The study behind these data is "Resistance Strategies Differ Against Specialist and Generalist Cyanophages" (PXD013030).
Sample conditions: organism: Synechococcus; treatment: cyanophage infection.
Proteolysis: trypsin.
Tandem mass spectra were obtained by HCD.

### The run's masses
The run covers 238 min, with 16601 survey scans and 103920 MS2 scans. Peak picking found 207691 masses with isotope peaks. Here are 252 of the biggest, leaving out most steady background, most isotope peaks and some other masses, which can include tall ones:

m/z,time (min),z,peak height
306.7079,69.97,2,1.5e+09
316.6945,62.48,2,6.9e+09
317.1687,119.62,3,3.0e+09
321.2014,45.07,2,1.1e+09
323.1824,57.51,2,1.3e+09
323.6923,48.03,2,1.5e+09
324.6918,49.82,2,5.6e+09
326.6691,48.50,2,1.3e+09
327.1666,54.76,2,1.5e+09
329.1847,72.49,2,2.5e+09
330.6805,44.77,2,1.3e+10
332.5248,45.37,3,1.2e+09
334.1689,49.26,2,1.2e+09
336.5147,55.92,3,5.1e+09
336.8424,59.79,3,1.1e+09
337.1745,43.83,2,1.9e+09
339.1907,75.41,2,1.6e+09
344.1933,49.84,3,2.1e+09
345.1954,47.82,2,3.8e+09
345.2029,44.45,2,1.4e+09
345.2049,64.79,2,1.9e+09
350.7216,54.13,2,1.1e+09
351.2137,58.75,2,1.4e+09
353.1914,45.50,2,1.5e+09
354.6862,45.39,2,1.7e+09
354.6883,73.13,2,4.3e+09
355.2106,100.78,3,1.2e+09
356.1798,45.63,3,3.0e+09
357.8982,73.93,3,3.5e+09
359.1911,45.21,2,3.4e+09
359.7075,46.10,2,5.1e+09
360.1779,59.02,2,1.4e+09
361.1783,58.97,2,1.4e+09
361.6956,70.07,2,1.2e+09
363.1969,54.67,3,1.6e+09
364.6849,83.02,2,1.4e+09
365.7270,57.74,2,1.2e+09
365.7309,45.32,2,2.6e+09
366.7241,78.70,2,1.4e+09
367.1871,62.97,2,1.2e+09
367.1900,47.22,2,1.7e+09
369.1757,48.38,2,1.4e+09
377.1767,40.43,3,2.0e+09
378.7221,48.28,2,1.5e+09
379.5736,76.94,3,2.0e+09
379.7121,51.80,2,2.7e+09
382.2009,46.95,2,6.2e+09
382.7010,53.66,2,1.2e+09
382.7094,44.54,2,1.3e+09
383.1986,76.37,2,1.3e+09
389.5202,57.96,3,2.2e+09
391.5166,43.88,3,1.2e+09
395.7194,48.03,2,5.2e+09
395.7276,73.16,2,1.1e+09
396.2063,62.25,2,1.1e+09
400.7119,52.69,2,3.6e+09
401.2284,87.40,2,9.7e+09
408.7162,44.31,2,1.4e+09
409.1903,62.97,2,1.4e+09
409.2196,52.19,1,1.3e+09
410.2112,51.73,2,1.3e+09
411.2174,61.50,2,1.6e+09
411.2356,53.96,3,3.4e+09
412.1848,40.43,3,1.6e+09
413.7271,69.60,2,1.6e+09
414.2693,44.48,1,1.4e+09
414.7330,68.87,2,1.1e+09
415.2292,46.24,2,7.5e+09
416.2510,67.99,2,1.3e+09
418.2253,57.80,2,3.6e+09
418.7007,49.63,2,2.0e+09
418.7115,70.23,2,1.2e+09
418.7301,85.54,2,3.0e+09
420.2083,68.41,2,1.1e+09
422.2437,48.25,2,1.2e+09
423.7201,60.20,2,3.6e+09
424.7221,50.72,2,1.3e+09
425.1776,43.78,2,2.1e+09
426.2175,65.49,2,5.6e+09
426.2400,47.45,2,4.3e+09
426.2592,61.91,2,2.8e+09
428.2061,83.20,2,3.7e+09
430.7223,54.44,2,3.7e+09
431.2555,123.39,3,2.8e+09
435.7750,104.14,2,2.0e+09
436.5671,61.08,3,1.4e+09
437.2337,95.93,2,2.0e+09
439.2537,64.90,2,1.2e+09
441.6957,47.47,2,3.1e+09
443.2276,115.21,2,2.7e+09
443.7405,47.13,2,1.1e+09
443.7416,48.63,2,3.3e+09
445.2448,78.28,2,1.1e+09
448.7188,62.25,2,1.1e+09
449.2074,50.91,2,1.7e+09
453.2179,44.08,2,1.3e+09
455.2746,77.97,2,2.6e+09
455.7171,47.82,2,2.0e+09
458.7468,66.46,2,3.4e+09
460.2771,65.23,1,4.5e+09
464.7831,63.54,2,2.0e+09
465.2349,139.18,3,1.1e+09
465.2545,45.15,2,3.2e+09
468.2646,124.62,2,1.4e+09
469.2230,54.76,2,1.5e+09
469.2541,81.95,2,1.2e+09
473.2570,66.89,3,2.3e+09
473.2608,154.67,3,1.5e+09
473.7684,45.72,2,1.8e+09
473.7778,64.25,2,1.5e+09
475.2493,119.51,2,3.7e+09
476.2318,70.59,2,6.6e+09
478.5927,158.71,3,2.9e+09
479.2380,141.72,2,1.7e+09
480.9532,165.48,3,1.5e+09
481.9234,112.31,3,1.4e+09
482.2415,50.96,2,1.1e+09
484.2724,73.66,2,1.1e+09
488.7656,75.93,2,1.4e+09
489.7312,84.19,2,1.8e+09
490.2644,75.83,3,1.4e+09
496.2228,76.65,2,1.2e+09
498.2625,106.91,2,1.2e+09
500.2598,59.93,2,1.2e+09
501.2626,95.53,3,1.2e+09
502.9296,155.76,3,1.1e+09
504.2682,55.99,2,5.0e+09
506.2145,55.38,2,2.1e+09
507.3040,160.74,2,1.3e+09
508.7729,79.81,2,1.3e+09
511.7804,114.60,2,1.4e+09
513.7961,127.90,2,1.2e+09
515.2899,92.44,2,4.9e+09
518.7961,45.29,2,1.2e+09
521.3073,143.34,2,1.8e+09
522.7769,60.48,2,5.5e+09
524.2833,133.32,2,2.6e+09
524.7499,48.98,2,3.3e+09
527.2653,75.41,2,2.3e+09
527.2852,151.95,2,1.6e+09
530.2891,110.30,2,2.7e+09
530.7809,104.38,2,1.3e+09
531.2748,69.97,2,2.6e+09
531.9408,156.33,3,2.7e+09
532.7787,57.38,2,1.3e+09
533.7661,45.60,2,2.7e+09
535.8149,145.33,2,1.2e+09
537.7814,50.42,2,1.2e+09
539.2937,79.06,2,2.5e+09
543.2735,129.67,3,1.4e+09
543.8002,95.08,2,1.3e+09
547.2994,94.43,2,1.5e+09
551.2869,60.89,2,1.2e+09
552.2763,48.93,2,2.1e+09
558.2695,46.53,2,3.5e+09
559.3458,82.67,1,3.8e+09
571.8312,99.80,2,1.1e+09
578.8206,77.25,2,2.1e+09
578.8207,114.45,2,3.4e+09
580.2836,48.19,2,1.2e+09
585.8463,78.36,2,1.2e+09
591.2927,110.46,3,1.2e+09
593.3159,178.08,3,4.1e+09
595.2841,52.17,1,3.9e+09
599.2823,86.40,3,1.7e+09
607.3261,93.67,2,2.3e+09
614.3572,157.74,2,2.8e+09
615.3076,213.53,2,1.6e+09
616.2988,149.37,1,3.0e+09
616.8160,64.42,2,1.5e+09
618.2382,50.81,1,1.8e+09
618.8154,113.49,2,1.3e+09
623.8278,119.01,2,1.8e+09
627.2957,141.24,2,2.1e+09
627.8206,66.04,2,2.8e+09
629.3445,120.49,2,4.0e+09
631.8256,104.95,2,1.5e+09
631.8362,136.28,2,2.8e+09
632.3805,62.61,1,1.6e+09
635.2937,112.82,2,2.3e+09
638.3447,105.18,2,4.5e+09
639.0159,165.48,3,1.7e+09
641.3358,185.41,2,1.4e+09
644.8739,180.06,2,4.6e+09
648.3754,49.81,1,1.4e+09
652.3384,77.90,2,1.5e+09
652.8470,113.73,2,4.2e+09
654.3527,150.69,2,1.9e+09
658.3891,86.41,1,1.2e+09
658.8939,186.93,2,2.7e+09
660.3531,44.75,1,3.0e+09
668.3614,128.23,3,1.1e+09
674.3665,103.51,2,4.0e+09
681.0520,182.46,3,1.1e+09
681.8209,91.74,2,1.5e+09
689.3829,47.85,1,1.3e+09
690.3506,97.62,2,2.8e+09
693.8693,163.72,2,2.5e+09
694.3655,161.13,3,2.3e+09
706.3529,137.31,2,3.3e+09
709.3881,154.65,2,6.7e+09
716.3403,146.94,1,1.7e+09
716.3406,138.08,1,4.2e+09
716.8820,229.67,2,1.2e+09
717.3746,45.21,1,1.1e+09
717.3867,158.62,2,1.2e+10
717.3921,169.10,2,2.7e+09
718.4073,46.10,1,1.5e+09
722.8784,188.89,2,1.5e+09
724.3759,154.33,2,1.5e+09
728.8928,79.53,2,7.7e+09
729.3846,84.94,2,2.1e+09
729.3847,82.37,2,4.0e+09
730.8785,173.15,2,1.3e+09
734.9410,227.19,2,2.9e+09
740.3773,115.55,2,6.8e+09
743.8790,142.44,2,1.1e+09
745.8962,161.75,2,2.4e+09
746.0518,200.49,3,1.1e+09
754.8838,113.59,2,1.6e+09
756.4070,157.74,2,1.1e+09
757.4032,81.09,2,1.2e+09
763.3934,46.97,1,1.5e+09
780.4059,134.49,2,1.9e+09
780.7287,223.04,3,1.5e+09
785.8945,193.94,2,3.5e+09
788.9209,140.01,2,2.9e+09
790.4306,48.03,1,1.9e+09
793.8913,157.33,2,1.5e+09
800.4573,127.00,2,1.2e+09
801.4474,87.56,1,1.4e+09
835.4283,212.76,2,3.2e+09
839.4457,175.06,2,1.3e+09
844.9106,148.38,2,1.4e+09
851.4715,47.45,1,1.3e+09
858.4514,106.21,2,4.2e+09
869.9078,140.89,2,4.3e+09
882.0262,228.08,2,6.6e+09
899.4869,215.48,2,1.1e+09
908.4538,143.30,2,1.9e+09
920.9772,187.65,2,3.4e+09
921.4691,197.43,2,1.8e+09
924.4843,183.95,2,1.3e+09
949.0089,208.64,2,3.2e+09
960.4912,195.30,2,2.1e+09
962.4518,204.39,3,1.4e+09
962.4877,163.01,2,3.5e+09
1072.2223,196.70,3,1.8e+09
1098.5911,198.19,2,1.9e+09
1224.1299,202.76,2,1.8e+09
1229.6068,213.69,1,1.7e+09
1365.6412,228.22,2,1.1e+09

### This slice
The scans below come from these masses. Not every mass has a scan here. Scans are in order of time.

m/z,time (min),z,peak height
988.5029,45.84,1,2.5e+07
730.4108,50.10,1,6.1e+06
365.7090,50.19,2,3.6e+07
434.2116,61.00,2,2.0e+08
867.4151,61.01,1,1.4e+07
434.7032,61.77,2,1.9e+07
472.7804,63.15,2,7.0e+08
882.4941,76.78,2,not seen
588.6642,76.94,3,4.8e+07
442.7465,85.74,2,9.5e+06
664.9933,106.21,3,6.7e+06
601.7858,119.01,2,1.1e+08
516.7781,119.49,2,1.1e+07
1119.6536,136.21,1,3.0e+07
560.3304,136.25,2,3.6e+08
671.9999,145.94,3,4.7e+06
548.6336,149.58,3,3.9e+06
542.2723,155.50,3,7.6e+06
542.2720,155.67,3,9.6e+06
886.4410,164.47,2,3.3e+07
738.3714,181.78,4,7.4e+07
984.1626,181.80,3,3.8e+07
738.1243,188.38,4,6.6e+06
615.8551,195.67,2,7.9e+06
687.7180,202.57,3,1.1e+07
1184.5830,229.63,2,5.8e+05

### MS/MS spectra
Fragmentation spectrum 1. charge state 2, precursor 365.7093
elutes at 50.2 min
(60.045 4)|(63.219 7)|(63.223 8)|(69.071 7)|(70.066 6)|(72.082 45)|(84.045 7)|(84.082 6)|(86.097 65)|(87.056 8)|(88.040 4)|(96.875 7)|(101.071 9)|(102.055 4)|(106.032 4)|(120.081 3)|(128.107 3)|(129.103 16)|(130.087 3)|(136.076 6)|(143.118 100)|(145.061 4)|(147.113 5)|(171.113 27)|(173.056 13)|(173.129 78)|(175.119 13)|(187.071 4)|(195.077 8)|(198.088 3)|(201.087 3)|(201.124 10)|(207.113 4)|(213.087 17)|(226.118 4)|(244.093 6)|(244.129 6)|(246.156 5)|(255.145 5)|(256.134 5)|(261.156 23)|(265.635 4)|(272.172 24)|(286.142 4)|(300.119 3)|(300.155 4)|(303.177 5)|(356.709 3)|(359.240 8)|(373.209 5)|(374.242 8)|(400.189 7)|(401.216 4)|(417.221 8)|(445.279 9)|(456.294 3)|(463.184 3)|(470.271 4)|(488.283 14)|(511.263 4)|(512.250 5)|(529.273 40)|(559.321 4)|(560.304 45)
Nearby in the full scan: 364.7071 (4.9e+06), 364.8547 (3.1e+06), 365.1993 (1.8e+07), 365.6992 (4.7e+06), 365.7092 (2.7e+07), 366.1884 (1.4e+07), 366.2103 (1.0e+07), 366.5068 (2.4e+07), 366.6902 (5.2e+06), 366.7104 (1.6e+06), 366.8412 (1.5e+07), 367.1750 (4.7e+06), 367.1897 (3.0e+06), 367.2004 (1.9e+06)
Fragment matches: 147.113 (y1) | 261.156 (y2) | 374.242 (y3) | 445.279 (y4) | 560.304 (y5) | 171.113 (b2) | 286.142 (b3) | 129.103 (y1-H2O) | 130.087 (y1-NH3) | 244.129 (y2-NH3) | 143.118 (a2) | 356.709 (prec-H2O++) | 187.071 (internal DA) | 300.155 (internal DAI) | 72.082 (immonium V) | 84.082 (immonium K-NH3) | 86.097 (immonium L/I) | 87.056 (immonium N) | 88.040 (immonium D)
Best candidate: AVDAINK
Confidence: strong, 95%

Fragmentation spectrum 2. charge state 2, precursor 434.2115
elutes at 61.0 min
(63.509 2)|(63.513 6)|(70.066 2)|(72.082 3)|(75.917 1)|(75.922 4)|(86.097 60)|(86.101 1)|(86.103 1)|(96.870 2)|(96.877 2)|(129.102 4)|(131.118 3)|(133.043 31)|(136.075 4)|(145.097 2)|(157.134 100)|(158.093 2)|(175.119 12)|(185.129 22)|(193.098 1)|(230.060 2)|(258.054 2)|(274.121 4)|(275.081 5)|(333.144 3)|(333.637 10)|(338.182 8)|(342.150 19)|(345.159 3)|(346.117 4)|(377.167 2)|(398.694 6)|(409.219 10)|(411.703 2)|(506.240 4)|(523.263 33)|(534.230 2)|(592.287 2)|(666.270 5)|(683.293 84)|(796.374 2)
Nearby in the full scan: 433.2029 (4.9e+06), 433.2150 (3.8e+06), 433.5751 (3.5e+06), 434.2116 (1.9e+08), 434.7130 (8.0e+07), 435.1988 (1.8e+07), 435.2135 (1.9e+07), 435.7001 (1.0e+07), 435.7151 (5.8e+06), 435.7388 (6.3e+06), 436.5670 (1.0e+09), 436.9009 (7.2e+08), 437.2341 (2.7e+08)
Fragment matches: 175.119 (y1) | 338.182 (y2) | 409.219 (y3) | 523.263 (y4) | 683.293 (y5) | 342.150 (y5++) | 796.374 (y6) | 398.694 (y6++) | 185.129 (b2) | 345.159 (b3) | 158.093 (y1-NH3) | 506.240 (y4-NH3) | 666.270 (y5-NH3) | 333.637 (y5-NH3++) | 157.134 (a2) | 274.121 (internal LC(cam)) | 275.081 (internal C(cam)N) | 346.117 (internal C(cam)NA) | 86.097 (immonium L/I) | 133.043 (immonium C(cam)) | 136.075 (immonium Y)
Best candidate: ALC(cam)NAYR
Confidence: very strong, 99%

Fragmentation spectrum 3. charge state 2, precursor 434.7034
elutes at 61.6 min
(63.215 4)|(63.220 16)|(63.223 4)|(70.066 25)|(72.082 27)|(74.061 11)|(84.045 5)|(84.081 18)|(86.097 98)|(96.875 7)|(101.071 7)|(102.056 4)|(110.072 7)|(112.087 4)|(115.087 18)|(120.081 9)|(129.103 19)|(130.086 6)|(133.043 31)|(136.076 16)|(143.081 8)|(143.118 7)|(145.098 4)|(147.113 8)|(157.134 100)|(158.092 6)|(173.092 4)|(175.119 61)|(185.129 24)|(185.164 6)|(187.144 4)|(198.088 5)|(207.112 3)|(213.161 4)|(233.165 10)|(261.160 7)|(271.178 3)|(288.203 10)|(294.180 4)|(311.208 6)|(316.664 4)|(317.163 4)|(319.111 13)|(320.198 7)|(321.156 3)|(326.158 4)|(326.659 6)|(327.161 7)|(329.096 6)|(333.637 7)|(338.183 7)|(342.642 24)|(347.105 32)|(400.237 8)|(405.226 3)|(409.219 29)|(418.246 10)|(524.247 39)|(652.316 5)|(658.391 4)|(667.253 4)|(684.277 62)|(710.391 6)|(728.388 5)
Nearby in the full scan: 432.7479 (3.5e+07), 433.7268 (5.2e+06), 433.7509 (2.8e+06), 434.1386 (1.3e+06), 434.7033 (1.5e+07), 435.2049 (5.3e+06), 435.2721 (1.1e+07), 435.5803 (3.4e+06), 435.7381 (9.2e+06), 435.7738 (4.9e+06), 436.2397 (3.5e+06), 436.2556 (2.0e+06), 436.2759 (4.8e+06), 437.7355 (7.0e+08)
Compared with scan 2, this peptide measures about 0.98 Da heavier. Recurring here: scan 2's b2, y1, y2 and y3. Shifted by that mass, divided by the ion's charge: scan 2's y4 to 524.247, y5 to 684.277, y5++ to 342.642.
Fragment matches: 175.119 (y1) | 338.183 (y2) | 409.219 (y3) | 524.247 (y4) | 684.277 (y5) | 342.642 (y5++) | 185.129 (b2) | 158.092 (y1-NH3) | 321.156 (y2-NH3) | 667.253 (y5-NH3) | 157.134 (a2) | 317.163 (a3) | 86.097 (immonium L/I) | 112.087 (immonium R-NH3) | 133.043 (immonium C(cam)) | 136.076 (immonium Y)
Best candidate: ALC(cam)N(deam)AYR
Confidence: very strong, 99%

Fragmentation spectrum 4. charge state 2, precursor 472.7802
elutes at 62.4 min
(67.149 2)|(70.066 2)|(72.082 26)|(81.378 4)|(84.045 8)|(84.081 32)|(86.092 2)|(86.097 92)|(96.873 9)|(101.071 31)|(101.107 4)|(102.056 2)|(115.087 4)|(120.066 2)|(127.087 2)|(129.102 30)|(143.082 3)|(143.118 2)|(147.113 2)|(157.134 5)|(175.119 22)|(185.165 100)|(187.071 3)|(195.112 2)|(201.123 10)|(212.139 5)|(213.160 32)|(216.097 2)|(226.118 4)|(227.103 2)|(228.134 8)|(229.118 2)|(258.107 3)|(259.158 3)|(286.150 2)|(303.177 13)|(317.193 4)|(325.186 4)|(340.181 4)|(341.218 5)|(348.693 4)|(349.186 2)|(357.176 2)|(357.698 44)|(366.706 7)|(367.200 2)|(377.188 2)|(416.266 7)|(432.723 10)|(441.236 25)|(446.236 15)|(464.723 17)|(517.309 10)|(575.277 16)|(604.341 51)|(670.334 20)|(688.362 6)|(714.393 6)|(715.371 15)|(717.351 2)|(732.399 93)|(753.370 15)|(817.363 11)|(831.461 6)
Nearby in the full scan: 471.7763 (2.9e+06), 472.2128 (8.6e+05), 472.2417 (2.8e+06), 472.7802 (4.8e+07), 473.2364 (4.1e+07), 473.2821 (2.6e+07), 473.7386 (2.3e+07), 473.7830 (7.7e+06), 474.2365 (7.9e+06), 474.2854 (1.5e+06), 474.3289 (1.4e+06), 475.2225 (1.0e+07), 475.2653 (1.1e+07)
Fragment matches: 175.119 (y1) | 303.177 (y2) | 416.266 (y3) | 517.309 (y4) | 259.158 (y4++) | 604.341 (y5) | 732.399 (y6) | 366.706 (y6++) | 831.461 (y7) | 213.160 (b2) | 341.218 (b3) | 286.150 (y2-NH3) | 714.393 (y6-H2O) | 715.371 (y6-NH3) | 357.698 (y6-H2O++) | 185.165 (a2) | 216.097 (internal QS) | 228.134 (internal VQ) | 72.082 (immonium V) | 84.045 (immonium Q-NH3) | 86.097 (immonium L/I) | 101.071 (immonium Q)
Best candidate: LVQSTLQR
Confidence: very strong, 99%
Likely co-fragmented peptide: EGALEEAAR, charge 2, m/z 473.24; its peaks: 187.071 (b2) | 258.107 (b3) | 317.193 (y3) | 446.236 (y4) | 575.277 (y5) | 688.362 (y6)

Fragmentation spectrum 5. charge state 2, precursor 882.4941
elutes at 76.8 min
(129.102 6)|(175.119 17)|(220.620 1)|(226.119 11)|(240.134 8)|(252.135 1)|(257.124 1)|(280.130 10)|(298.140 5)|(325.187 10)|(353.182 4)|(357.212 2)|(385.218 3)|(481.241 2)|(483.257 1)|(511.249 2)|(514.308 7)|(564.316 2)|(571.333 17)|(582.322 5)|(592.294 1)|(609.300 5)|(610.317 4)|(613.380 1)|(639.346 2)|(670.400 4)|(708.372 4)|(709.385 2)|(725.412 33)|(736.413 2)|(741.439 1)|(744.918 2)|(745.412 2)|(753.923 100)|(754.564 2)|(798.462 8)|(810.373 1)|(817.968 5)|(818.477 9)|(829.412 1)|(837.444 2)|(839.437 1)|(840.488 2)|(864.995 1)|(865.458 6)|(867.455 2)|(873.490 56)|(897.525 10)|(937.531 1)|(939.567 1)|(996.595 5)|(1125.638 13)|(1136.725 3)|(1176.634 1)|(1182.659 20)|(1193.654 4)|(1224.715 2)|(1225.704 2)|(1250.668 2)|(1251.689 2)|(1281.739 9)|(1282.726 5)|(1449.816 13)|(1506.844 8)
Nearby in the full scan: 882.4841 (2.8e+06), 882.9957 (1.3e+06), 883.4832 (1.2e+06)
Fragment matches: 175.119 (y1) | 514.308 (y4) | 571.333 (y5) | 670.400 (y6) | 798.462 (y7) | 897.525 (y8) | 996.595 (y9) | 1125.638 (y10) | 1182.659 (y11) | 1281.739 (y12) | 1506.844 (y14) | 753.923 (y14++) | 817.968 (y15++) | 483.257 (b4) | 582.322 (b5) | 639.346 (b6) | 867.455 (b8) | 1193.654 (b11) | 1250.668 (b12) | 744.918 (y14-H2O++) | 745.412 (y14-NH3++) | 240.134 (b2-H2O) | 564.316 (b5-H2O) | 1176.634 (b11-NH3) | 873.490 (prec-H2O++) | 226.119 (internal PQ) | 325.187 (internal PQV) | 511.249 (internal PQVGE) | 610.317 (internal PQVGEV)
Best candidate: EKPQVGEVVQVGPGK(cam)R
Confidence: moderate, 70%
Competing matches: something unlisted (very weak, 30%)

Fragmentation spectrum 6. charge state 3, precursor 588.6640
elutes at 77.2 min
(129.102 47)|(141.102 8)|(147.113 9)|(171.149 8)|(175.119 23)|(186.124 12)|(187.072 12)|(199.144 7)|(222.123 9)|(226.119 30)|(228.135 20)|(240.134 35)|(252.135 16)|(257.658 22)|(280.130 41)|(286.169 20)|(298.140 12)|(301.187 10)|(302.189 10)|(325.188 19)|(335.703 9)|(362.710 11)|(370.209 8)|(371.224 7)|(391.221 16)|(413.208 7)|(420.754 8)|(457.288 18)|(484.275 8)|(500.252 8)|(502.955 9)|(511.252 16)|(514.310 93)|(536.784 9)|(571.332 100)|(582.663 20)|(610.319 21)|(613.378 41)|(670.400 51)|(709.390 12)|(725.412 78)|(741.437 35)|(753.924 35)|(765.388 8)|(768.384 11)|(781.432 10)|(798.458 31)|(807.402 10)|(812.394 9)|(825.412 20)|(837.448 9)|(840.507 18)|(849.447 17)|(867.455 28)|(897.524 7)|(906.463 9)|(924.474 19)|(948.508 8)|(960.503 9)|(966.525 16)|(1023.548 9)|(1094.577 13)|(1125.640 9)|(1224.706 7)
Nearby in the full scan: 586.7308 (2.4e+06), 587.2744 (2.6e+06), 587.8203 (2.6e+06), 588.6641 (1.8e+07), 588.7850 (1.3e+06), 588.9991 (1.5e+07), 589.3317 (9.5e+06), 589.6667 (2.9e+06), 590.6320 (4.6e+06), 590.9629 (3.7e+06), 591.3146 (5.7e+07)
Fragment matches: 175.119 (y1) | 457.288 (y4) | 514.310 (y5) | 257.658 (y5++) | 613.378 (y6) | 741.437 (y7) | 371.224 (y7++) | 840.507 (y8) | 420.754 (y8++) | 1125.640 (y11) | 1224.706 (y12) | 725.412 (y14++) | 187.072 (b1) | 825.412 (b7) | 413.208 (b7++) | 924.474 (b8) | 1023.548 (b9) | 362.710 (y7-NH3++) | 298.140 (b2-NH3) | 807.402 (b7-H2O) | 906.463 (b8-H2O) | 582.663 (prec-H2O+++) | 325.188 (internal PQV) | 511.252 (internal PQVGE) | 610.319 (internal PQVGEV)
Best candidate: (cam)-EKPQVGEVVQVGPGKR
Confidence: weak, 45%
Competing matches: EK(cam)PQVGEVVQVGPGKR (very weak, 20%); E(cam)KPQVGEVVQVGPGKR (very weak, 15%); something unlisted (very weak, 20%)
The doubt is over which residue is modified.

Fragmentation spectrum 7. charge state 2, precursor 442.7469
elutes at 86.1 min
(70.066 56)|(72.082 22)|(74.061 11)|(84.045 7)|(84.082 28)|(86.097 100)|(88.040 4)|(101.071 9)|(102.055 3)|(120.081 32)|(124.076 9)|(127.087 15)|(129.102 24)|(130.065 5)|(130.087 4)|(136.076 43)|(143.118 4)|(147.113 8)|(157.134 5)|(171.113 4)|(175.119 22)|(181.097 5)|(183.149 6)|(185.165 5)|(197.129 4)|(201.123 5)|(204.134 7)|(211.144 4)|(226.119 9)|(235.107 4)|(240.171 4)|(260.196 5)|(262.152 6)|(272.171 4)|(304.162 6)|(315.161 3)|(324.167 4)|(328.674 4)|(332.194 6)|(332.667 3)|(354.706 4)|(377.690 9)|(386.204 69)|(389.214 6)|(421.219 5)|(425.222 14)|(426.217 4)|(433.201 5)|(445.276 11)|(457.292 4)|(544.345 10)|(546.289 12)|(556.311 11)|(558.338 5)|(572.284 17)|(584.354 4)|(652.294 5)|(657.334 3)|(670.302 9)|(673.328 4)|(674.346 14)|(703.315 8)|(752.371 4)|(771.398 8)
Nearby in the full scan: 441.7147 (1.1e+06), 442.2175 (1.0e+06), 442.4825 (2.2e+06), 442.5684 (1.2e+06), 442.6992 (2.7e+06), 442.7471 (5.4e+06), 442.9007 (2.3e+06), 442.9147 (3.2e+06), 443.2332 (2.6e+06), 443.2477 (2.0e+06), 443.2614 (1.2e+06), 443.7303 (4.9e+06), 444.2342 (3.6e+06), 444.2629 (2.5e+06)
Fragment matches: 175.119 (y1) | 304.162 (y2) | 433.201 (y3) | 546.289 (y4) | 674.346 (y5) | 771.398 (y6) | 386.204 (y6++) | 211.144 (b2) | 328.674 (y5-H2O++) | 377.690 (y6-NH3++) | 183.149 (a2) | 226.119 (internal PQ) | 70.066 (immonium P) | 84.045 (immonium E-H2O) | 86.097 (immonium L/I) | 101.071 (immonium Q) | 102.055 (immonium E)
Best candidate: LPQLEER
Confidence: very strong, 99%

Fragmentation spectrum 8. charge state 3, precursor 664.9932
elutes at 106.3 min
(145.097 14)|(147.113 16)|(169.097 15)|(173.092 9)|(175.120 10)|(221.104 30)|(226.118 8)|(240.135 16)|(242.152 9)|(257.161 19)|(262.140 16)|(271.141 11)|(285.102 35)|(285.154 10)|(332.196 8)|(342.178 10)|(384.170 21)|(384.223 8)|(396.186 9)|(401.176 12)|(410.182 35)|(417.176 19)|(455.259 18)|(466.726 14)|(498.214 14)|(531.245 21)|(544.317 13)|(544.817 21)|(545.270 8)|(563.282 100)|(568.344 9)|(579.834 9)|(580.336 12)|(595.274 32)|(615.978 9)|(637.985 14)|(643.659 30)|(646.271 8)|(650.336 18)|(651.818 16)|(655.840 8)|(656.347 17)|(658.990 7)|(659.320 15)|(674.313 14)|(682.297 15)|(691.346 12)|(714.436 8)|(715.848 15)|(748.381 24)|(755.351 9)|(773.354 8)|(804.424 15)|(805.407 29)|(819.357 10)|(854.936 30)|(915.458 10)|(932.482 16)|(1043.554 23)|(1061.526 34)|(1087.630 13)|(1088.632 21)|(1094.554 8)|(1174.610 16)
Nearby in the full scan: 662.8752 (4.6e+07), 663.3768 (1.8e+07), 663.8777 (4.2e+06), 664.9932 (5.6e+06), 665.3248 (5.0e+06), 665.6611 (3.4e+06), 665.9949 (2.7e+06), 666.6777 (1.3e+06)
Fragment matches: 147.113 (y1) | 262.140 (y2) | 563.282 (y5) | 691.346 (y6) | 804.424 (y7) | 932.482 (y8) | 1061.526 (y9) | 1174.610 (y10) | 748.381 (y13++) | 805.407 (y14++) | 854.936 (y15++) | 615.978 (y16+++) | 285.102 (b2) | 384.170 (b3) | 498.214 (b4) | 682.297 (b6) | 819.357 (b7) | 410.182 (b7++) | 466.726 (b8++) | 531.245 (b9++) | 651.818 (b11++) | 715.848 (b12++) | 545.270 (y5-H2O) | 674.313 (y6-NH3) | 915.458 (y8-NH3) | 221.104 (b2-CH4SO) | 401.176 (b7-H2O++) | 643.659 (prec-CH4SO+++) | 658.990 (prec-H2O+++) | 659.320 (prec-NH3+++) | 226.118 (internal QP) | 242.152 (internal QL) | 417.176 (internal PGFD)
Best candidate: M(ox)HVNPSHLEQLQPGFDK
Confidence: very strong, 99%

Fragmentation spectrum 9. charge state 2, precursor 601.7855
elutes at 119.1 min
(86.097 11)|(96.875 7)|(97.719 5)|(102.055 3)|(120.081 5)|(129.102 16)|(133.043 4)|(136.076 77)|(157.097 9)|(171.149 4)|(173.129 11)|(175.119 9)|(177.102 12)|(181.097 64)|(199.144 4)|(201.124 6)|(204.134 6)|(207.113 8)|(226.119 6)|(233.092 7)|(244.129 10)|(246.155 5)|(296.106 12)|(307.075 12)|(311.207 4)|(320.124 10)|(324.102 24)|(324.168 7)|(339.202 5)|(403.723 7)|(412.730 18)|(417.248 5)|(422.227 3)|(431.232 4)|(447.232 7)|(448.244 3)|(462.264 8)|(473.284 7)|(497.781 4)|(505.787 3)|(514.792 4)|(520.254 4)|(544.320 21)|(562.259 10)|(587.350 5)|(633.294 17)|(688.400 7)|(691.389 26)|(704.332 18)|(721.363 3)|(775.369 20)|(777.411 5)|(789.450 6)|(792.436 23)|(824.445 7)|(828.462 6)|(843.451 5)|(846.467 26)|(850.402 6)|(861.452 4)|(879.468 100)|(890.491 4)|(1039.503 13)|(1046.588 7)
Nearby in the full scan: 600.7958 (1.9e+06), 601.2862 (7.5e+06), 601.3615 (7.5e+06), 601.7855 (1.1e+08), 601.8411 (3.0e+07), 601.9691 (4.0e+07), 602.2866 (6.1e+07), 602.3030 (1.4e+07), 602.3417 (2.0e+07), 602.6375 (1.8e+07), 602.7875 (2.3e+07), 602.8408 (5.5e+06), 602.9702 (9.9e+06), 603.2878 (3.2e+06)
Fragment matches: 175.119 (y1) | 246.155 (y2) | 473.284 (y4) | 544.320 (y5) | 691.389 (y6) | 792.436 (y7) | 879.468 (y8) | 1039.503 (y9) | 520.254 (y9++) | 324.102 (b2) | 861.452 (y8-H2O) | 431.232 (y8-H2O++) | 296.106 (a2) | 86.097 (immonium L/I) | 120.081 (immonium F) | 133.043 (immonium C(cam)) | 136.076 (immonium Y)
Best candidate: YC(cam)STFANLAR
Confidence: very strong, 99%

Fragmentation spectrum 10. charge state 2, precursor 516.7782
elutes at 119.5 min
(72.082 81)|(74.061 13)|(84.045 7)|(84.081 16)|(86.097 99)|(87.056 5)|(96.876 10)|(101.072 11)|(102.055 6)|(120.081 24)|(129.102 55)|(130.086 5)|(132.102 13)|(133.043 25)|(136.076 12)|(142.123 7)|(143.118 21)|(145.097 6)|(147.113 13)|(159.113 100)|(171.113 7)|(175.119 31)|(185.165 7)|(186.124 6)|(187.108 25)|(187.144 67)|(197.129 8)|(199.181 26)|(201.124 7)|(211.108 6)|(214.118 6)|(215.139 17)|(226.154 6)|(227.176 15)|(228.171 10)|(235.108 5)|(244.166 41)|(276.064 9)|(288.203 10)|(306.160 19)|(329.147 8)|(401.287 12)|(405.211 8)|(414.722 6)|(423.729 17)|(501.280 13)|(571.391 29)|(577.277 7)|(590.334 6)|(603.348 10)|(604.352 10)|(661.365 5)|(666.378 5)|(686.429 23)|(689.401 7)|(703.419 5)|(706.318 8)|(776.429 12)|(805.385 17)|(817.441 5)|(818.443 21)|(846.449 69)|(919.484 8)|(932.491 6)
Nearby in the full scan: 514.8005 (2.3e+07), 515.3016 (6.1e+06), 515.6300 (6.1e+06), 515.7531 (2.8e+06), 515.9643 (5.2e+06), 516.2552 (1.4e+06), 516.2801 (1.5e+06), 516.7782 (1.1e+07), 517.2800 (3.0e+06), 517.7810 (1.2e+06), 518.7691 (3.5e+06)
Fragment matches: 175.119 (y1) | 288.203 (y2) | 401.287 (y3) | 571.391 (y5) | 846.449 (y7) | 423.729 (y7++) | 187.108 (b2) | 414.722 (y7-H2O++) | 159.113 (a2) | 143.118 (internal GL-CO) | 171.113 (internal GL) | 199.181 (internal LI-CO) | 227.176 (internal LI) | 276.064 (internal C(cam)D) | 72.082 (immonium V) | 86.097 (immonium L/I) | 133.043 (immonium C(cam))
Best candidate: SVC(cam)DGLIIR
Confidence: very strong, 99%

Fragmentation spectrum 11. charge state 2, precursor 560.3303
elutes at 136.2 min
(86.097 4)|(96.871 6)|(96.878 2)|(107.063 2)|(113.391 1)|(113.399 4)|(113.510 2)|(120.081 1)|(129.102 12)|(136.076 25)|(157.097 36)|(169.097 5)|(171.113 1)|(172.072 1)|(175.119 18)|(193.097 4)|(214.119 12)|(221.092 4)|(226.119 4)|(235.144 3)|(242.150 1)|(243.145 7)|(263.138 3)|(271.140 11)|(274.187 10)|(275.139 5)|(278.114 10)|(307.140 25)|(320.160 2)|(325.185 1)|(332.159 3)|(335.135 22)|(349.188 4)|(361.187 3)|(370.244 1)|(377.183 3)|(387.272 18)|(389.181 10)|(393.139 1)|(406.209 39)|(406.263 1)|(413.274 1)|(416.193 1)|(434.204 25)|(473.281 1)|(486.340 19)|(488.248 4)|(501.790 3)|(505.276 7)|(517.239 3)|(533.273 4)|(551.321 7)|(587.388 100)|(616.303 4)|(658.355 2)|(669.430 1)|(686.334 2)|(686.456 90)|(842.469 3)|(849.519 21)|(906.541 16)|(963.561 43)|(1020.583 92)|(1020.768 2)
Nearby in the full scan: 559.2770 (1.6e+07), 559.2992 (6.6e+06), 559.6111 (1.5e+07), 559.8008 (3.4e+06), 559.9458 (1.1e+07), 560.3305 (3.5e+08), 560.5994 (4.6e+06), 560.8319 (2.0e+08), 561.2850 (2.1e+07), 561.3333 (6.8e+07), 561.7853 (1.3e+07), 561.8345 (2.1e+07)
Fragment matches: 175.119 (y1) | 274.187 (y2) | 387.272 (y3) | 486.340 (y4) | 587.388 (y5) | 686.456 (y6) | 849.519 (y7) | 906.541 (y8) | 963.561 (y9) | 1020.583 (y10) | 157.097 (b2) | 214.119 (b3) | 271.140 (b4) | 434.204 (b5) | 533.273 (b6) | 370.244 (y3-NH3) | 669.430 (y6-NH3) | 473.281 (y9-H2O++) | 501.790 (y10-H2O++) | 416.193 (b5-H2O) | 616.303 (b7-H2O) | 129.102 (a2) | 243.145 (a4) | 406.209 (a5) | 505.276 (a6) | 551.321 (prec-H2O++) | 172.072 (internal GGG) | 193.097 (internal GY-CO) | 221.092 (internal GY) | 235.144 (internal YV-CO) | 263.138 (internal YV) | 278.114 (internal GGY) | 320.160 (internal GYV) | 335.135 (internal GGGY) | 377.183 (internal GGYV) | 413.274 (internal VTVL) | 86.097 (immonium L/I) | 136.076 (immonium Y)
Best candidate: VGGGYVTVLVR
Confidence: very strong, 99%

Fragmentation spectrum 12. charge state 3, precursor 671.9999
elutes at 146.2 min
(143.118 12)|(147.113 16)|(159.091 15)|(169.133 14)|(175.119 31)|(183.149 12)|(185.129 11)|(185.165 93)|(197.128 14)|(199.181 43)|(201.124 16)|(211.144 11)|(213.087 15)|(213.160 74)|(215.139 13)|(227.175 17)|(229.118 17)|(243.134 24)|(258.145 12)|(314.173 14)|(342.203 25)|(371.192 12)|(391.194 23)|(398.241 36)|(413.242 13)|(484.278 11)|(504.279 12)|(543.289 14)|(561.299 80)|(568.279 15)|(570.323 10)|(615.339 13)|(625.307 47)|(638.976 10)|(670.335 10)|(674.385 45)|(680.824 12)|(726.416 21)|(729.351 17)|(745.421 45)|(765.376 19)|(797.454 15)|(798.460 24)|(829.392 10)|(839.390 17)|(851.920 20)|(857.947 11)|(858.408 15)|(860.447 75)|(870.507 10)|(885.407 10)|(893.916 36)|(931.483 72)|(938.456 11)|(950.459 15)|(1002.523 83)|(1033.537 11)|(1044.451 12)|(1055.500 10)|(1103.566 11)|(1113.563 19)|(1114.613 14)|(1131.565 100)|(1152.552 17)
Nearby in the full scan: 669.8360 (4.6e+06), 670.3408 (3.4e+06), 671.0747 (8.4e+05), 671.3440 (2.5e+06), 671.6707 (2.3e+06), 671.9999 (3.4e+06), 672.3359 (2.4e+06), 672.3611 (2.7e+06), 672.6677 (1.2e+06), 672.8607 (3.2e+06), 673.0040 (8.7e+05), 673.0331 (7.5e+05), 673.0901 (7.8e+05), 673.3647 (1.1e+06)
Fragment matches: 175.119 (y1) | 1055.500 (y9) | 1152.552 (y10) | 625.307 (y11++) | 851.920 (y15++) | 568.279 (y15+++) | 638.976 (y17+++) | 197.128 (b2) | 765.376 (b7) | 950.459 (y8-H2O) | 680.824 (y12-NH3++) | 391.194 (b4-H2O) | 504.279 (b5-H2O) | 169.133 (a2) | 159.091 (immonium W)
Best candidate: VPDPIDQPPSGGDWLQHR
Confidence: strong, 90%

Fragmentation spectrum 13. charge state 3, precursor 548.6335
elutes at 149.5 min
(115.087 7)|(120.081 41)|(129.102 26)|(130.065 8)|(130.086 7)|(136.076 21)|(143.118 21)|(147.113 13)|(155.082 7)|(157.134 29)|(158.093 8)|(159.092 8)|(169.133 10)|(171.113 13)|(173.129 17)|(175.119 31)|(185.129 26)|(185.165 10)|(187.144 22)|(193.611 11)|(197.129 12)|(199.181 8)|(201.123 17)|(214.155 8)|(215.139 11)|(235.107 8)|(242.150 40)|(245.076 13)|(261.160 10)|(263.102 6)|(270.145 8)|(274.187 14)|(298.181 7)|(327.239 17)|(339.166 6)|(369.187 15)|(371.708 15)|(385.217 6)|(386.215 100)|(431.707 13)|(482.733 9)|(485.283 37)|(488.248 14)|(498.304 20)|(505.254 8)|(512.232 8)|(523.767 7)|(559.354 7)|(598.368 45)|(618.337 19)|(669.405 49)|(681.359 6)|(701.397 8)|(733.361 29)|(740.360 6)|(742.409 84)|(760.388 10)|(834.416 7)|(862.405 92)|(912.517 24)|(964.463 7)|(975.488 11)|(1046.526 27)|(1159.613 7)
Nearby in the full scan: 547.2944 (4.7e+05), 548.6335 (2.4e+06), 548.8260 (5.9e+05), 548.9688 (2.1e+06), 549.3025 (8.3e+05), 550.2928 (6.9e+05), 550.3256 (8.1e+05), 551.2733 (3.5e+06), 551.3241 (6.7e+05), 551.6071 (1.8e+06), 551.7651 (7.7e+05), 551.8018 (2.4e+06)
Fragment matches: 175.119 (y1) | 386.215 (y4) | 193.611 (y4++) | 485.283 (y5) | 598.368 (y6) | 669.405 (y7) | 505.254 (b4) | 618.337 (b5) | 733.361 (b6) | 862.405 (b7) | 431.707 (b7++) | 975.488 (b8) | 488.248 (b8++) | 1046.526 (b9) | 523.767 (b9++) | 1159.613 (b10) | 158.093 (y1-NH3) | 369.187 (y4-NH3) | 834.416 (a7) | 143.118 (internal GI-CO) | 155.082 (internal PG) | 157.134 (internal IA-CO) | 169.133 (internal VP-CO) | 171.113 (internal GI) | 185.129 (internal IA) | 197.129 (internal VP) | 235.107 (internal AY) | 245.076 (internal DE) | 136.076 (immonium Y)
Best candidate: (cam)-RAYGIDEIALVPGGR
Confidence: weak, 40%
Competing matches: something unlisted (weak, 60%)

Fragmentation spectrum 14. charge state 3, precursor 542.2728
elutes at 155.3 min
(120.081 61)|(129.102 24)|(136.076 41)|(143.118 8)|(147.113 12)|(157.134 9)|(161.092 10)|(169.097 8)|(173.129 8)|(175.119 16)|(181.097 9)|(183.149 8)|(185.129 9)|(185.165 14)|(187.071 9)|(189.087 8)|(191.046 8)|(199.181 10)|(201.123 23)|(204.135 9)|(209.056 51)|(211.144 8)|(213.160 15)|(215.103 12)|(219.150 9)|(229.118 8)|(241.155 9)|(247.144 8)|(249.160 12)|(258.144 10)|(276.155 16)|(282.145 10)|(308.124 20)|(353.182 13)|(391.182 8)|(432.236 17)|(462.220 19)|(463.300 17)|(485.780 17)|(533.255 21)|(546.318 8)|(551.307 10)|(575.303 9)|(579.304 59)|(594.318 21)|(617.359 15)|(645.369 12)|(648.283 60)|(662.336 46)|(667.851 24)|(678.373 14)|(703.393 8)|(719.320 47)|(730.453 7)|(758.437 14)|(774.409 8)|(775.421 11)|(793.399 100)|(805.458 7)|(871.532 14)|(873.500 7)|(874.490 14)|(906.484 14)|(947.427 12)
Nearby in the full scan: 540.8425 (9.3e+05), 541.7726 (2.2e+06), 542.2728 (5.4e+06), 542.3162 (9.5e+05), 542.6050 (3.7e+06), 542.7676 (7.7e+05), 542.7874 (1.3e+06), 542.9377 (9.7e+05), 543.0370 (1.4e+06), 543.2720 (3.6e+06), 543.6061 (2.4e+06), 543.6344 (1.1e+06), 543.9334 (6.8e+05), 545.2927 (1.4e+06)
Fragment matches: 147.113 (y1) | 276.155 (y2) | 391.182 (y3) | 462.220 (y4) | 533.255 (y5) | 648.283 (y6) | 719.320 (y7) | 947.427 (y9) | 432.236 (b4) | 579.304 (b5) | 678.373 (b6) | 793.399 (b7) | 906.484 (b8) | 129.102 (y1-H2O) | 258.144 (y2-H2O) | 551.307 (a5) | 157.134 (internal LA-CO) | 185.129 (internal LA) | 187.071 (internal AN(deam)) | 201.123 (internal DL-CO) | 215.103 (internal VD) | 219.150 (internal FV-CO) | 229.118 (internal DL) | 247.144 (internal FV) | 120.081 (immonium F)
Best candidate: RGFAFVDLAN(deam)AADEK
Confidence: very strong, 99%

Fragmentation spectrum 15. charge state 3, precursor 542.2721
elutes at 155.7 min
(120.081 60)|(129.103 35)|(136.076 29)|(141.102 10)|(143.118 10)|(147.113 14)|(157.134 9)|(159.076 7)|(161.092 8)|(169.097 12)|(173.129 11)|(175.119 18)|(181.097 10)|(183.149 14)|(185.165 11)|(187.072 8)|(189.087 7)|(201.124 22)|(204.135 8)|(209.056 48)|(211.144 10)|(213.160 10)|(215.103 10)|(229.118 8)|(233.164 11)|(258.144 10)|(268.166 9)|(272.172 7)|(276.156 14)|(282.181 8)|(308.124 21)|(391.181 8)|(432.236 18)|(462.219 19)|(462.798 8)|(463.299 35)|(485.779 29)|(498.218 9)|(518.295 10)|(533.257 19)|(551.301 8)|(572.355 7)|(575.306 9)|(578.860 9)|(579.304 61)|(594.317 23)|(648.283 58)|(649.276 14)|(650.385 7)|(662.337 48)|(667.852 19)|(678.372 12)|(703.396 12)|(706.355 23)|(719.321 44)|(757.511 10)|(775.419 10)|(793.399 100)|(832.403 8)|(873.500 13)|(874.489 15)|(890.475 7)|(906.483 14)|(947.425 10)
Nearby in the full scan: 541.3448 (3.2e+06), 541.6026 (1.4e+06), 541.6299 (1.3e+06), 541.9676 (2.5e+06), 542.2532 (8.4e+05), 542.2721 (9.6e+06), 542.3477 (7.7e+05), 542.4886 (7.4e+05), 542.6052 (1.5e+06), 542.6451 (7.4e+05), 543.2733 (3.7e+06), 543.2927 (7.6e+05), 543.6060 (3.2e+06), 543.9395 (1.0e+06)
The same precursor as scan 14 and at about the same time. Recurring here: scan 14's y1, y2, y3, y4, y5, y6, y7 and y9.
Fragment matches: 147.113 (y1) | 276.156 (y2) | 391.181 (y3) | 462.219 (y4) | 533.257 (y5) | 648.283 (y6) | 719.321 (y7) | 832.403 (y8) | 947.425 (y9) | 432.236 (b4) | 579.304 (b5) | 678.372 (b6) | 793.399 (b7) | 906.483 (b8) | 129.103 (y1-H2O) | 258.144 (y2-H2O) | 159.076 (internal AN(deam)-CO) | 187.072 (internal AN(deam)) | 201.124 (internal DL-CO) | 215.103 (internal VD) | 229.118 (internal DL) | 120.081 (immonium F)
Best candidate: RGFAFVDLAN(deam)AADEK
Confidence: very strong, 99%

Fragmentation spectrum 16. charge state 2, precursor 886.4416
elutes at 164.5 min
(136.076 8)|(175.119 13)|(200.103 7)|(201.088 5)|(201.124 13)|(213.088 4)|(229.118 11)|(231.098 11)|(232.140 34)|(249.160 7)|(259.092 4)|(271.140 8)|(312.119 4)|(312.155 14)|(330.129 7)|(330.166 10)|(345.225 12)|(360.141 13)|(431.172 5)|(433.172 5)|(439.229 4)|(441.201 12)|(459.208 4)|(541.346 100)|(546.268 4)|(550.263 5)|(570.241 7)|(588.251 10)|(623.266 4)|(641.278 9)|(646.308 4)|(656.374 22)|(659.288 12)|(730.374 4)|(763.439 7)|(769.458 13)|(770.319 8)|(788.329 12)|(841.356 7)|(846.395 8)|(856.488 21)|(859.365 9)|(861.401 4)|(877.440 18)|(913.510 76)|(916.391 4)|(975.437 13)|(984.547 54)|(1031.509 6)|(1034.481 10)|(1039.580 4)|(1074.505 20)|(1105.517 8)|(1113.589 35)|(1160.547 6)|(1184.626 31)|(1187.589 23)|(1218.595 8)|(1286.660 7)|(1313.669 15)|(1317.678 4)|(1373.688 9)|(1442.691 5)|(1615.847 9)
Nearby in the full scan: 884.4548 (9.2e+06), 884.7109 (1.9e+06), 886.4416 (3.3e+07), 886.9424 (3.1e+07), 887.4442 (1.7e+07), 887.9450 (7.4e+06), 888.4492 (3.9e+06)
Fragment matches: 175.119 (y1) | 232.140 (y2) | 345.225 (y3) | 541.346 (y5) | 656.374 (y6) | 769.458 (y7) | 856.488 (y8) | 913.510 (y9) | 984.547 (y10) | 1113.589 (y11) | 1184.626 (y12) | 1313.669 (y13) | 229.118 (b2) | 330.166 (b3) | 459.208 (b4) | 588.251 (b5) | 659.288 (b6) | 788.329 (b7) | 859.365 (b8) | 916.391 (b9) | 312.155 (b3-H2O) | 441.201 (b4-H2O) | 570.241 (b5-H2O) | 641.278 (b6-H2O) | 770.319 (b7-H2O) | 841.356 (b8-H2O) | 201.124 (a2) | 877.440 (prec-H2O++) | 201.088 (internal EA) | 213.088 (internal DP) | 231.098 (internal TE) | 259.092 (internal EE) | 312.119 (internal EEA-H2O) | 330.129 (internal EEA) | 360.141 (internal TEE)
Best candidate: DLTEEAEAGSLDPVIGR
Confidence: very strong, 99%

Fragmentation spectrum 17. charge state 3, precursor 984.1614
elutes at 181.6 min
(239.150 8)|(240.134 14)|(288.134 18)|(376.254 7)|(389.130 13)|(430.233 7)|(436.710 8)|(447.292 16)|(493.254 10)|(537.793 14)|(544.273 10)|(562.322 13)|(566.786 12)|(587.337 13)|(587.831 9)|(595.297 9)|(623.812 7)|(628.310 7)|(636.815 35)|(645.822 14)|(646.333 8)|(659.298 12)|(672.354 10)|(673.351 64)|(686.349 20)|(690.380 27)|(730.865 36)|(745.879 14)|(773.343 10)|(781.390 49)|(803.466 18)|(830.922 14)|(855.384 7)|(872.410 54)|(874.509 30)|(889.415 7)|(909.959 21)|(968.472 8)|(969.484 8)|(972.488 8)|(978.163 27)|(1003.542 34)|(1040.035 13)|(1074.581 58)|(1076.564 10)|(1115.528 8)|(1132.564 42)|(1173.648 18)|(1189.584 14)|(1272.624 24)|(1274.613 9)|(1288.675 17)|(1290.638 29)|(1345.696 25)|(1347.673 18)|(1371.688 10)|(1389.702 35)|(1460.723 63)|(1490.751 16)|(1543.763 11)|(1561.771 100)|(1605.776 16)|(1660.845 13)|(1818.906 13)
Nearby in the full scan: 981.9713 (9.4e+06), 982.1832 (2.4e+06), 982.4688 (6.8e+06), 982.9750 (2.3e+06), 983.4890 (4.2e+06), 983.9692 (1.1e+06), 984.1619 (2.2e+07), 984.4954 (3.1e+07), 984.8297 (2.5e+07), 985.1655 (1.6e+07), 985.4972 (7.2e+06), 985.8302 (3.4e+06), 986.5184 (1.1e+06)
Fragment matches: 376.254 (y3) | 447.292 (y4) | 562.322 (y5) | 690.380 (y6) | 803.466 (y7) | 1003.542 (y9) | 1074.581 (y10) | 537.793 (y10++) | 1173.648 (y11) | 1288.675 (y12) | 1345.696 (y13) | 673.351 (y13++) | 1460.723 (y14) | 730.865 (y14++) | 1561.771 (y15) | 781.390 (y15++) | 1660.845 (y16) | 830.922 (y16++) | 1818.906 (y18) | 909.959 (y18++) | 1040.035 (y20++) | 544.273 (b5) | 659.298 (b6) | 773.343 (b7) | 872.410 (b8) | 436.710 (b8++) | 493.254 (b9++) | 1132.564 (b10) | 566.786 (b10++) | 1189.584 (b11) | 595.297 (b11++) | 1290.638 (b12) | 645.822 (b12++) | 1389.702 (b13) | 1490.751 (b14) | 745.879 (b14++) | 1605.776 (b15) | 889.415 (b17++) | 1543.763 (y15-H2O) | 239.150 (b2-H2O) | 240.134 (b2-NH3) | 855.384 (b8-NH3) | 968.472 (b9-NH3) | 1115.528 (b10-NH3) | 1272.624 (b12-H2O) | 636.815 (b12-H2O++) | 1371.688 (b13-H2O) | 686.349 (b13-H2O++) | 978.163 (prec-H2O+++) | 389.130 (internal TN(deam)GD) | 969.484 (b9-NH3 iso1)
Best candidate: KQTGEDNVLFGTVTN(deam)GDVAEAIQDATKK
Confidence: very strong, 99%

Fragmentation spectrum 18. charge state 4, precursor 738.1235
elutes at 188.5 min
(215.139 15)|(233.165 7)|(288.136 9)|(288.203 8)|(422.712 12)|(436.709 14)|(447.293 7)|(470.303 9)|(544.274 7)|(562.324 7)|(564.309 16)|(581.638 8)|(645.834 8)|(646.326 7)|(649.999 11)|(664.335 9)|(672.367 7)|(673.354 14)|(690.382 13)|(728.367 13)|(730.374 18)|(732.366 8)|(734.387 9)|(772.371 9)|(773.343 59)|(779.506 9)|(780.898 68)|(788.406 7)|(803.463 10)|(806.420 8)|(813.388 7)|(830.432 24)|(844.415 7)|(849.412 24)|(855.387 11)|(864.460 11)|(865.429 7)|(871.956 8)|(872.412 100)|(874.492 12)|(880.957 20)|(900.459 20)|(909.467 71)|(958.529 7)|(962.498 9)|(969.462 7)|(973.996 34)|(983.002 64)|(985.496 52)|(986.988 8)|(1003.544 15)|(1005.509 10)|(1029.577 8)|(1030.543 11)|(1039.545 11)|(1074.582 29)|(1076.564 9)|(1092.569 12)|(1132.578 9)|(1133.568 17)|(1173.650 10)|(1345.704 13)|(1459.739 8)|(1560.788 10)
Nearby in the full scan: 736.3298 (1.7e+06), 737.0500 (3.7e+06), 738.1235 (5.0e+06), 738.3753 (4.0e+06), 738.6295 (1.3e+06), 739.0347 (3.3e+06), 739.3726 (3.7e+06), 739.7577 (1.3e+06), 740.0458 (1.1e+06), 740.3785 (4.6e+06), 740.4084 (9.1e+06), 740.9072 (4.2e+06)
Relative to scan 17, this peptide measures about 1.00 Da lighter. The peaks in common include that scan's y5, y6, y7, y9, y10, y11, y13 and y13++. Shifted by that mass, divided by the ion's charge: scan 17's y14 to 1459.739, y14++ to 730.374, y15 to 1560.788, y15++ to 780.898, y16++ to 830.432.
Fragment matches: 447.293 (y4) | 562.324 (y5) | 690.382 (y6) | 803.463 (y7) | 1003.544 (y9) | 1074.582 (y10) | 1173.650 (y11) | 1345.704 (y13) | 673.354 (y13++) | 1459.739 (y14) | 730.374 (y14++) | 1560.788 (y15) | 780.898 (y15++) | 830.432 (y16++) | 880.957 (y17++) | 909.467 (y18++) | 983.002 (y19++) | 1039.545 (y20++) | 544.274 (b5) | 773.343 (b7) | 872.412 (b8) | 436.709 (b8++) | 985.496 (b9) | 672.367 (y6-H2O) | 871.956 (y17-H2O++) | 900.459 (y18-H2O++) | 973.996 (y19-H2O++) | 1030.543 (y20-H2O++) | 855.387 (b8-NH3) | 844.415 (a8)
Best candidate: KQTGEDNVLFGTVTNGDVAEAIQDATKK
Confidence: very strong, 99%
Likely co-fragmented peptide: EIPNVAEESLGNLDEM(ox)GIIR, charge 3, m/z 739.04; its peaks: 288.203 (y2) | 734.387 (y6) | 849.412 (y7) | 962.498 (y8) | 1133.568 (y10)

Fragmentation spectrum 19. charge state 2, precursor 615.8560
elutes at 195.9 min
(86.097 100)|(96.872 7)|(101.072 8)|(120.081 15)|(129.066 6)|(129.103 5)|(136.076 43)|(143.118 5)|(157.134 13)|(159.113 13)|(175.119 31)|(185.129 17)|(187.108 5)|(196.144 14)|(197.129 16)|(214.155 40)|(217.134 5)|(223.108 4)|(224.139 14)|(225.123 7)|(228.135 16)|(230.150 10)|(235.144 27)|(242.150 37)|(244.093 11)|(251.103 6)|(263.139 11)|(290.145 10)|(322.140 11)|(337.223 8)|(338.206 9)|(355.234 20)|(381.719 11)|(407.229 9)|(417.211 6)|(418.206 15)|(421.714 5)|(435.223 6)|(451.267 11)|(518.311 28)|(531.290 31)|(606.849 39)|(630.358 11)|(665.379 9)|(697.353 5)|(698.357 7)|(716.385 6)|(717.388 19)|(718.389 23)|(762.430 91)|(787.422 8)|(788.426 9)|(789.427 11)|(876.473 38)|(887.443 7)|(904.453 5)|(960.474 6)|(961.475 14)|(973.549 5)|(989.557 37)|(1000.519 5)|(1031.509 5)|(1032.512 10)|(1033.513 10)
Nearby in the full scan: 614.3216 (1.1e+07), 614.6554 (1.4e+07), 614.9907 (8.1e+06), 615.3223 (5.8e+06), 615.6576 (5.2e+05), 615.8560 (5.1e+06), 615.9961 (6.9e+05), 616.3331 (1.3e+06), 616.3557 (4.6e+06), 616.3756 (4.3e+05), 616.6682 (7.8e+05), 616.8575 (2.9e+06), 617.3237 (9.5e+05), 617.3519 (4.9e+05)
Fragment matches: 175.119 (y1) | 518.311 (y4) | 665.379 (y5) | 762.430 (y6) | 381.719 (y6++) | 876.473 (y7) | 989.557 (y8) | 242.150 (b2) | 355.234 (b3) | 224.139 (b2-H2O) | 225.123 (b2-NH3) | 337.223 (b3-H2O) | 338.206 (b3-NH3) | 451.267 (b4-H2O) | 101.072 (a1) | 214.155 (a2) | 606.849 (prec-H2O++) | 197.129 (internal PV) | 228.135 (internal LN) | 86.097 (immonium L/I) | 120.081 (immonium F)
Best candidate: QLLNPFPVFR
Confidence: very strong, 99%
Likely co-fragmented peptide: YVSYALLAGDASVLQDR, charge 3, m/z 614.32; its peaks: 263.139 (b2) | 290.145 (y2) | 418.206 (y3) | 531.290 (y4) | 630.358 (y5) | 697.353 (b6) | 717.388 (y6) | 788.426 (y7) | 960.474 (y9) | 1031.509 (y10)

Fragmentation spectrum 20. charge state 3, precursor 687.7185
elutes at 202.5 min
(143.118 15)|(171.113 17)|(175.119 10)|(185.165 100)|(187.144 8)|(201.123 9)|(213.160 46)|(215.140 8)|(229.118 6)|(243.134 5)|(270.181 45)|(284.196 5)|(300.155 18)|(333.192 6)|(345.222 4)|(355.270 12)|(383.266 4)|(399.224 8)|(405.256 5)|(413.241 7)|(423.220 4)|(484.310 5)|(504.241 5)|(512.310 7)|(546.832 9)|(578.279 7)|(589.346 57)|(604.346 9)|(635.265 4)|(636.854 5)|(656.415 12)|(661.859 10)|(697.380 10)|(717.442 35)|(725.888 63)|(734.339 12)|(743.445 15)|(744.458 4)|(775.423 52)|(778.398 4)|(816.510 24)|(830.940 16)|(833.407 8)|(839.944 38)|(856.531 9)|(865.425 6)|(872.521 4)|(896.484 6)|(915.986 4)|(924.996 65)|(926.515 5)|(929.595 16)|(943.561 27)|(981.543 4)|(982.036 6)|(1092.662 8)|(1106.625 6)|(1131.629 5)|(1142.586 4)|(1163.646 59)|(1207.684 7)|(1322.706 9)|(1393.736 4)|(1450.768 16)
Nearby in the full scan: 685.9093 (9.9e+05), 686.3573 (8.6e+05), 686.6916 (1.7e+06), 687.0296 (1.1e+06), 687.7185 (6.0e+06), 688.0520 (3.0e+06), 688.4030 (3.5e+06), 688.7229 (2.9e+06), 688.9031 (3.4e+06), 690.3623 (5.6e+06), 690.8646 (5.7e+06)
Fragment matches: 175.119 (y1) | 345.222 (y3) | 589.346 (y5) | 717.442 (y6) | 816.510 (y7) | 929.595 (y8) | 1092.662 (y9) | 546.832 (y9++) | 1207.684 (y10) | 604.346 (y10++) | 1322.706 (y11) | 661.859 (y11++) | 1393.736 (y12) | 697.380 (y12++) | 1450.768 (y13) | 725.888 (y13++) | 775.423 (y14++) | 839.944 (y15++) | 896.484 (y16++) | 924.996 (y17++) | 981.543 (y18++) | 213.160 (b2) | 270.181 (b3) | 383.266 (b4) | 512.310 (b5) | 830.940 (y15-H2O++) | 915.986 (y17-H2O++) | 185.165 (a2) | 355.270 (a4) | 484.310 (a5) | 143.118 (internal LG-CO) | 171.113 (internal LG) | 201.123 (internal EV-CO) | 215.140 (internal LE-CO) | 229.118 (internal EV) | 243.134 (internal LE) | 284.196 (internal LGL) | 300.155 (internal GLE) | 399.224 (internal GLEV) | 413.241 (internal LGLE) | 982.036 (y18++ iso1)
Best candidate: VLGLEVGADDYLVKPFGLR
Confidence: very strong, 99%
Likely co-fragmented peptide: LVGYSLSPLLWK, charge 2, m/z 688.40; its peaks: 333.192 (y2) | 656.415 (y5) | 743.445 (y6) | 856.531 (y7) | 943.561 (y8) | 1106.625 (y9) | 1163.646 (y10)

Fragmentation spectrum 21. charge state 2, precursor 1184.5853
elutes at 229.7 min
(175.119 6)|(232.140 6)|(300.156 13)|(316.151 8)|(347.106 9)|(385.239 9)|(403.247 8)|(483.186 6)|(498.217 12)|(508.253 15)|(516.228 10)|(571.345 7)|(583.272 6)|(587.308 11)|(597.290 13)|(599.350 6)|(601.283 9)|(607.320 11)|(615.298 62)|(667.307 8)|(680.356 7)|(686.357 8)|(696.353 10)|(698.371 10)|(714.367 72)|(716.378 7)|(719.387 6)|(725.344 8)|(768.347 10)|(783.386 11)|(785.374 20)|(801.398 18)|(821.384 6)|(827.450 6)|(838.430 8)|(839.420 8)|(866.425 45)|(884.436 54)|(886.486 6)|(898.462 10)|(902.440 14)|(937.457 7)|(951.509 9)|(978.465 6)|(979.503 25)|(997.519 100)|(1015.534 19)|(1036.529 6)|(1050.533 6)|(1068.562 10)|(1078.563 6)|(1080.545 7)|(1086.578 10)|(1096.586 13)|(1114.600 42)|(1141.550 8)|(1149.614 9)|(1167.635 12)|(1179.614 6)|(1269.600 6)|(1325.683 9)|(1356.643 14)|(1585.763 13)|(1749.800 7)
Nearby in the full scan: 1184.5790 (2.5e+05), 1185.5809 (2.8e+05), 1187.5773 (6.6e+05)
Fragment matches: none
Best candidate: no confident match

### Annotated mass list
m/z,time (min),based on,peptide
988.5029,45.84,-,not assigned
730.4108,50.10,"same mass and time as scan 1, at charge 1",AVDAINK
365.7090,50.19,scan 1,AVDAINK
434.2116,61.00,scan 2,ALC(cam)NAYR
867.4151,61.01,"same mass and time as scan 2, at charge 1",ALC(cam)NAYR
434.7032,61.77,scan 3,ALC(cam)N(deam)AYR
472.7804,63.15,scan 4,LVQSTLQR
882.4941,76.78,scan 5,EKPQVGEVVQVGPGK(cam)R (uncertain)
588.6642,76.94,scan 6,(cam)-EKPQVGEVVQVGPGKR (only a guess)
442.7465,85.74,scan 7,LPQLEER
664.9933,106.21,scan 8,M(ox)HVNPSHLEQLQPGFDK
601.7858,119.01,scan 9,YC(cam)STFANLAR
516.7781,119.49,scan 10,SVC(cam)DGLIIR
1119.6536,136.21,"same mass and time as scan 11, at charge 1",VGGGYVTVLVR
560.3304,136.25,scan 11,VGGGYVTVLVR
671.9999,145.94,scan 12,VPDPIDQPPSGGDWLQHR
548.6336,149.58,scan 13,(cam)-RAYGIDEIALVPGGR (only a guess)
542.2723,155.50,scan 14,RGFAFVDLAN(deam)AADEK
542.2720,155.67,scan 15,RGFAFVDLAN(deam)AADEK
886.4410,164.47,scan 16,DLTEEAEAGSLDPVIGR
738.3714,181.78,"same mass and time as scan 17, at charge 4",KQTGEDNVLFGTVTN(deam)GDVAEAIQDATKK
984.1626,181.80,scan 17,KQTGEDNVLFGTVTN(deam)GDVAEAIQDATKK
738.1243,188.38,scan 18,KQTGEDNVLFGTVTNGDVAEAIQDATKK
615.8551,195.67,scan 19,QLLNPFPVFR
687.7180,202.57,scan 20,VLGLEVGADDYLVKPFGLR
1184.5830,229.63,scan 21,not assigned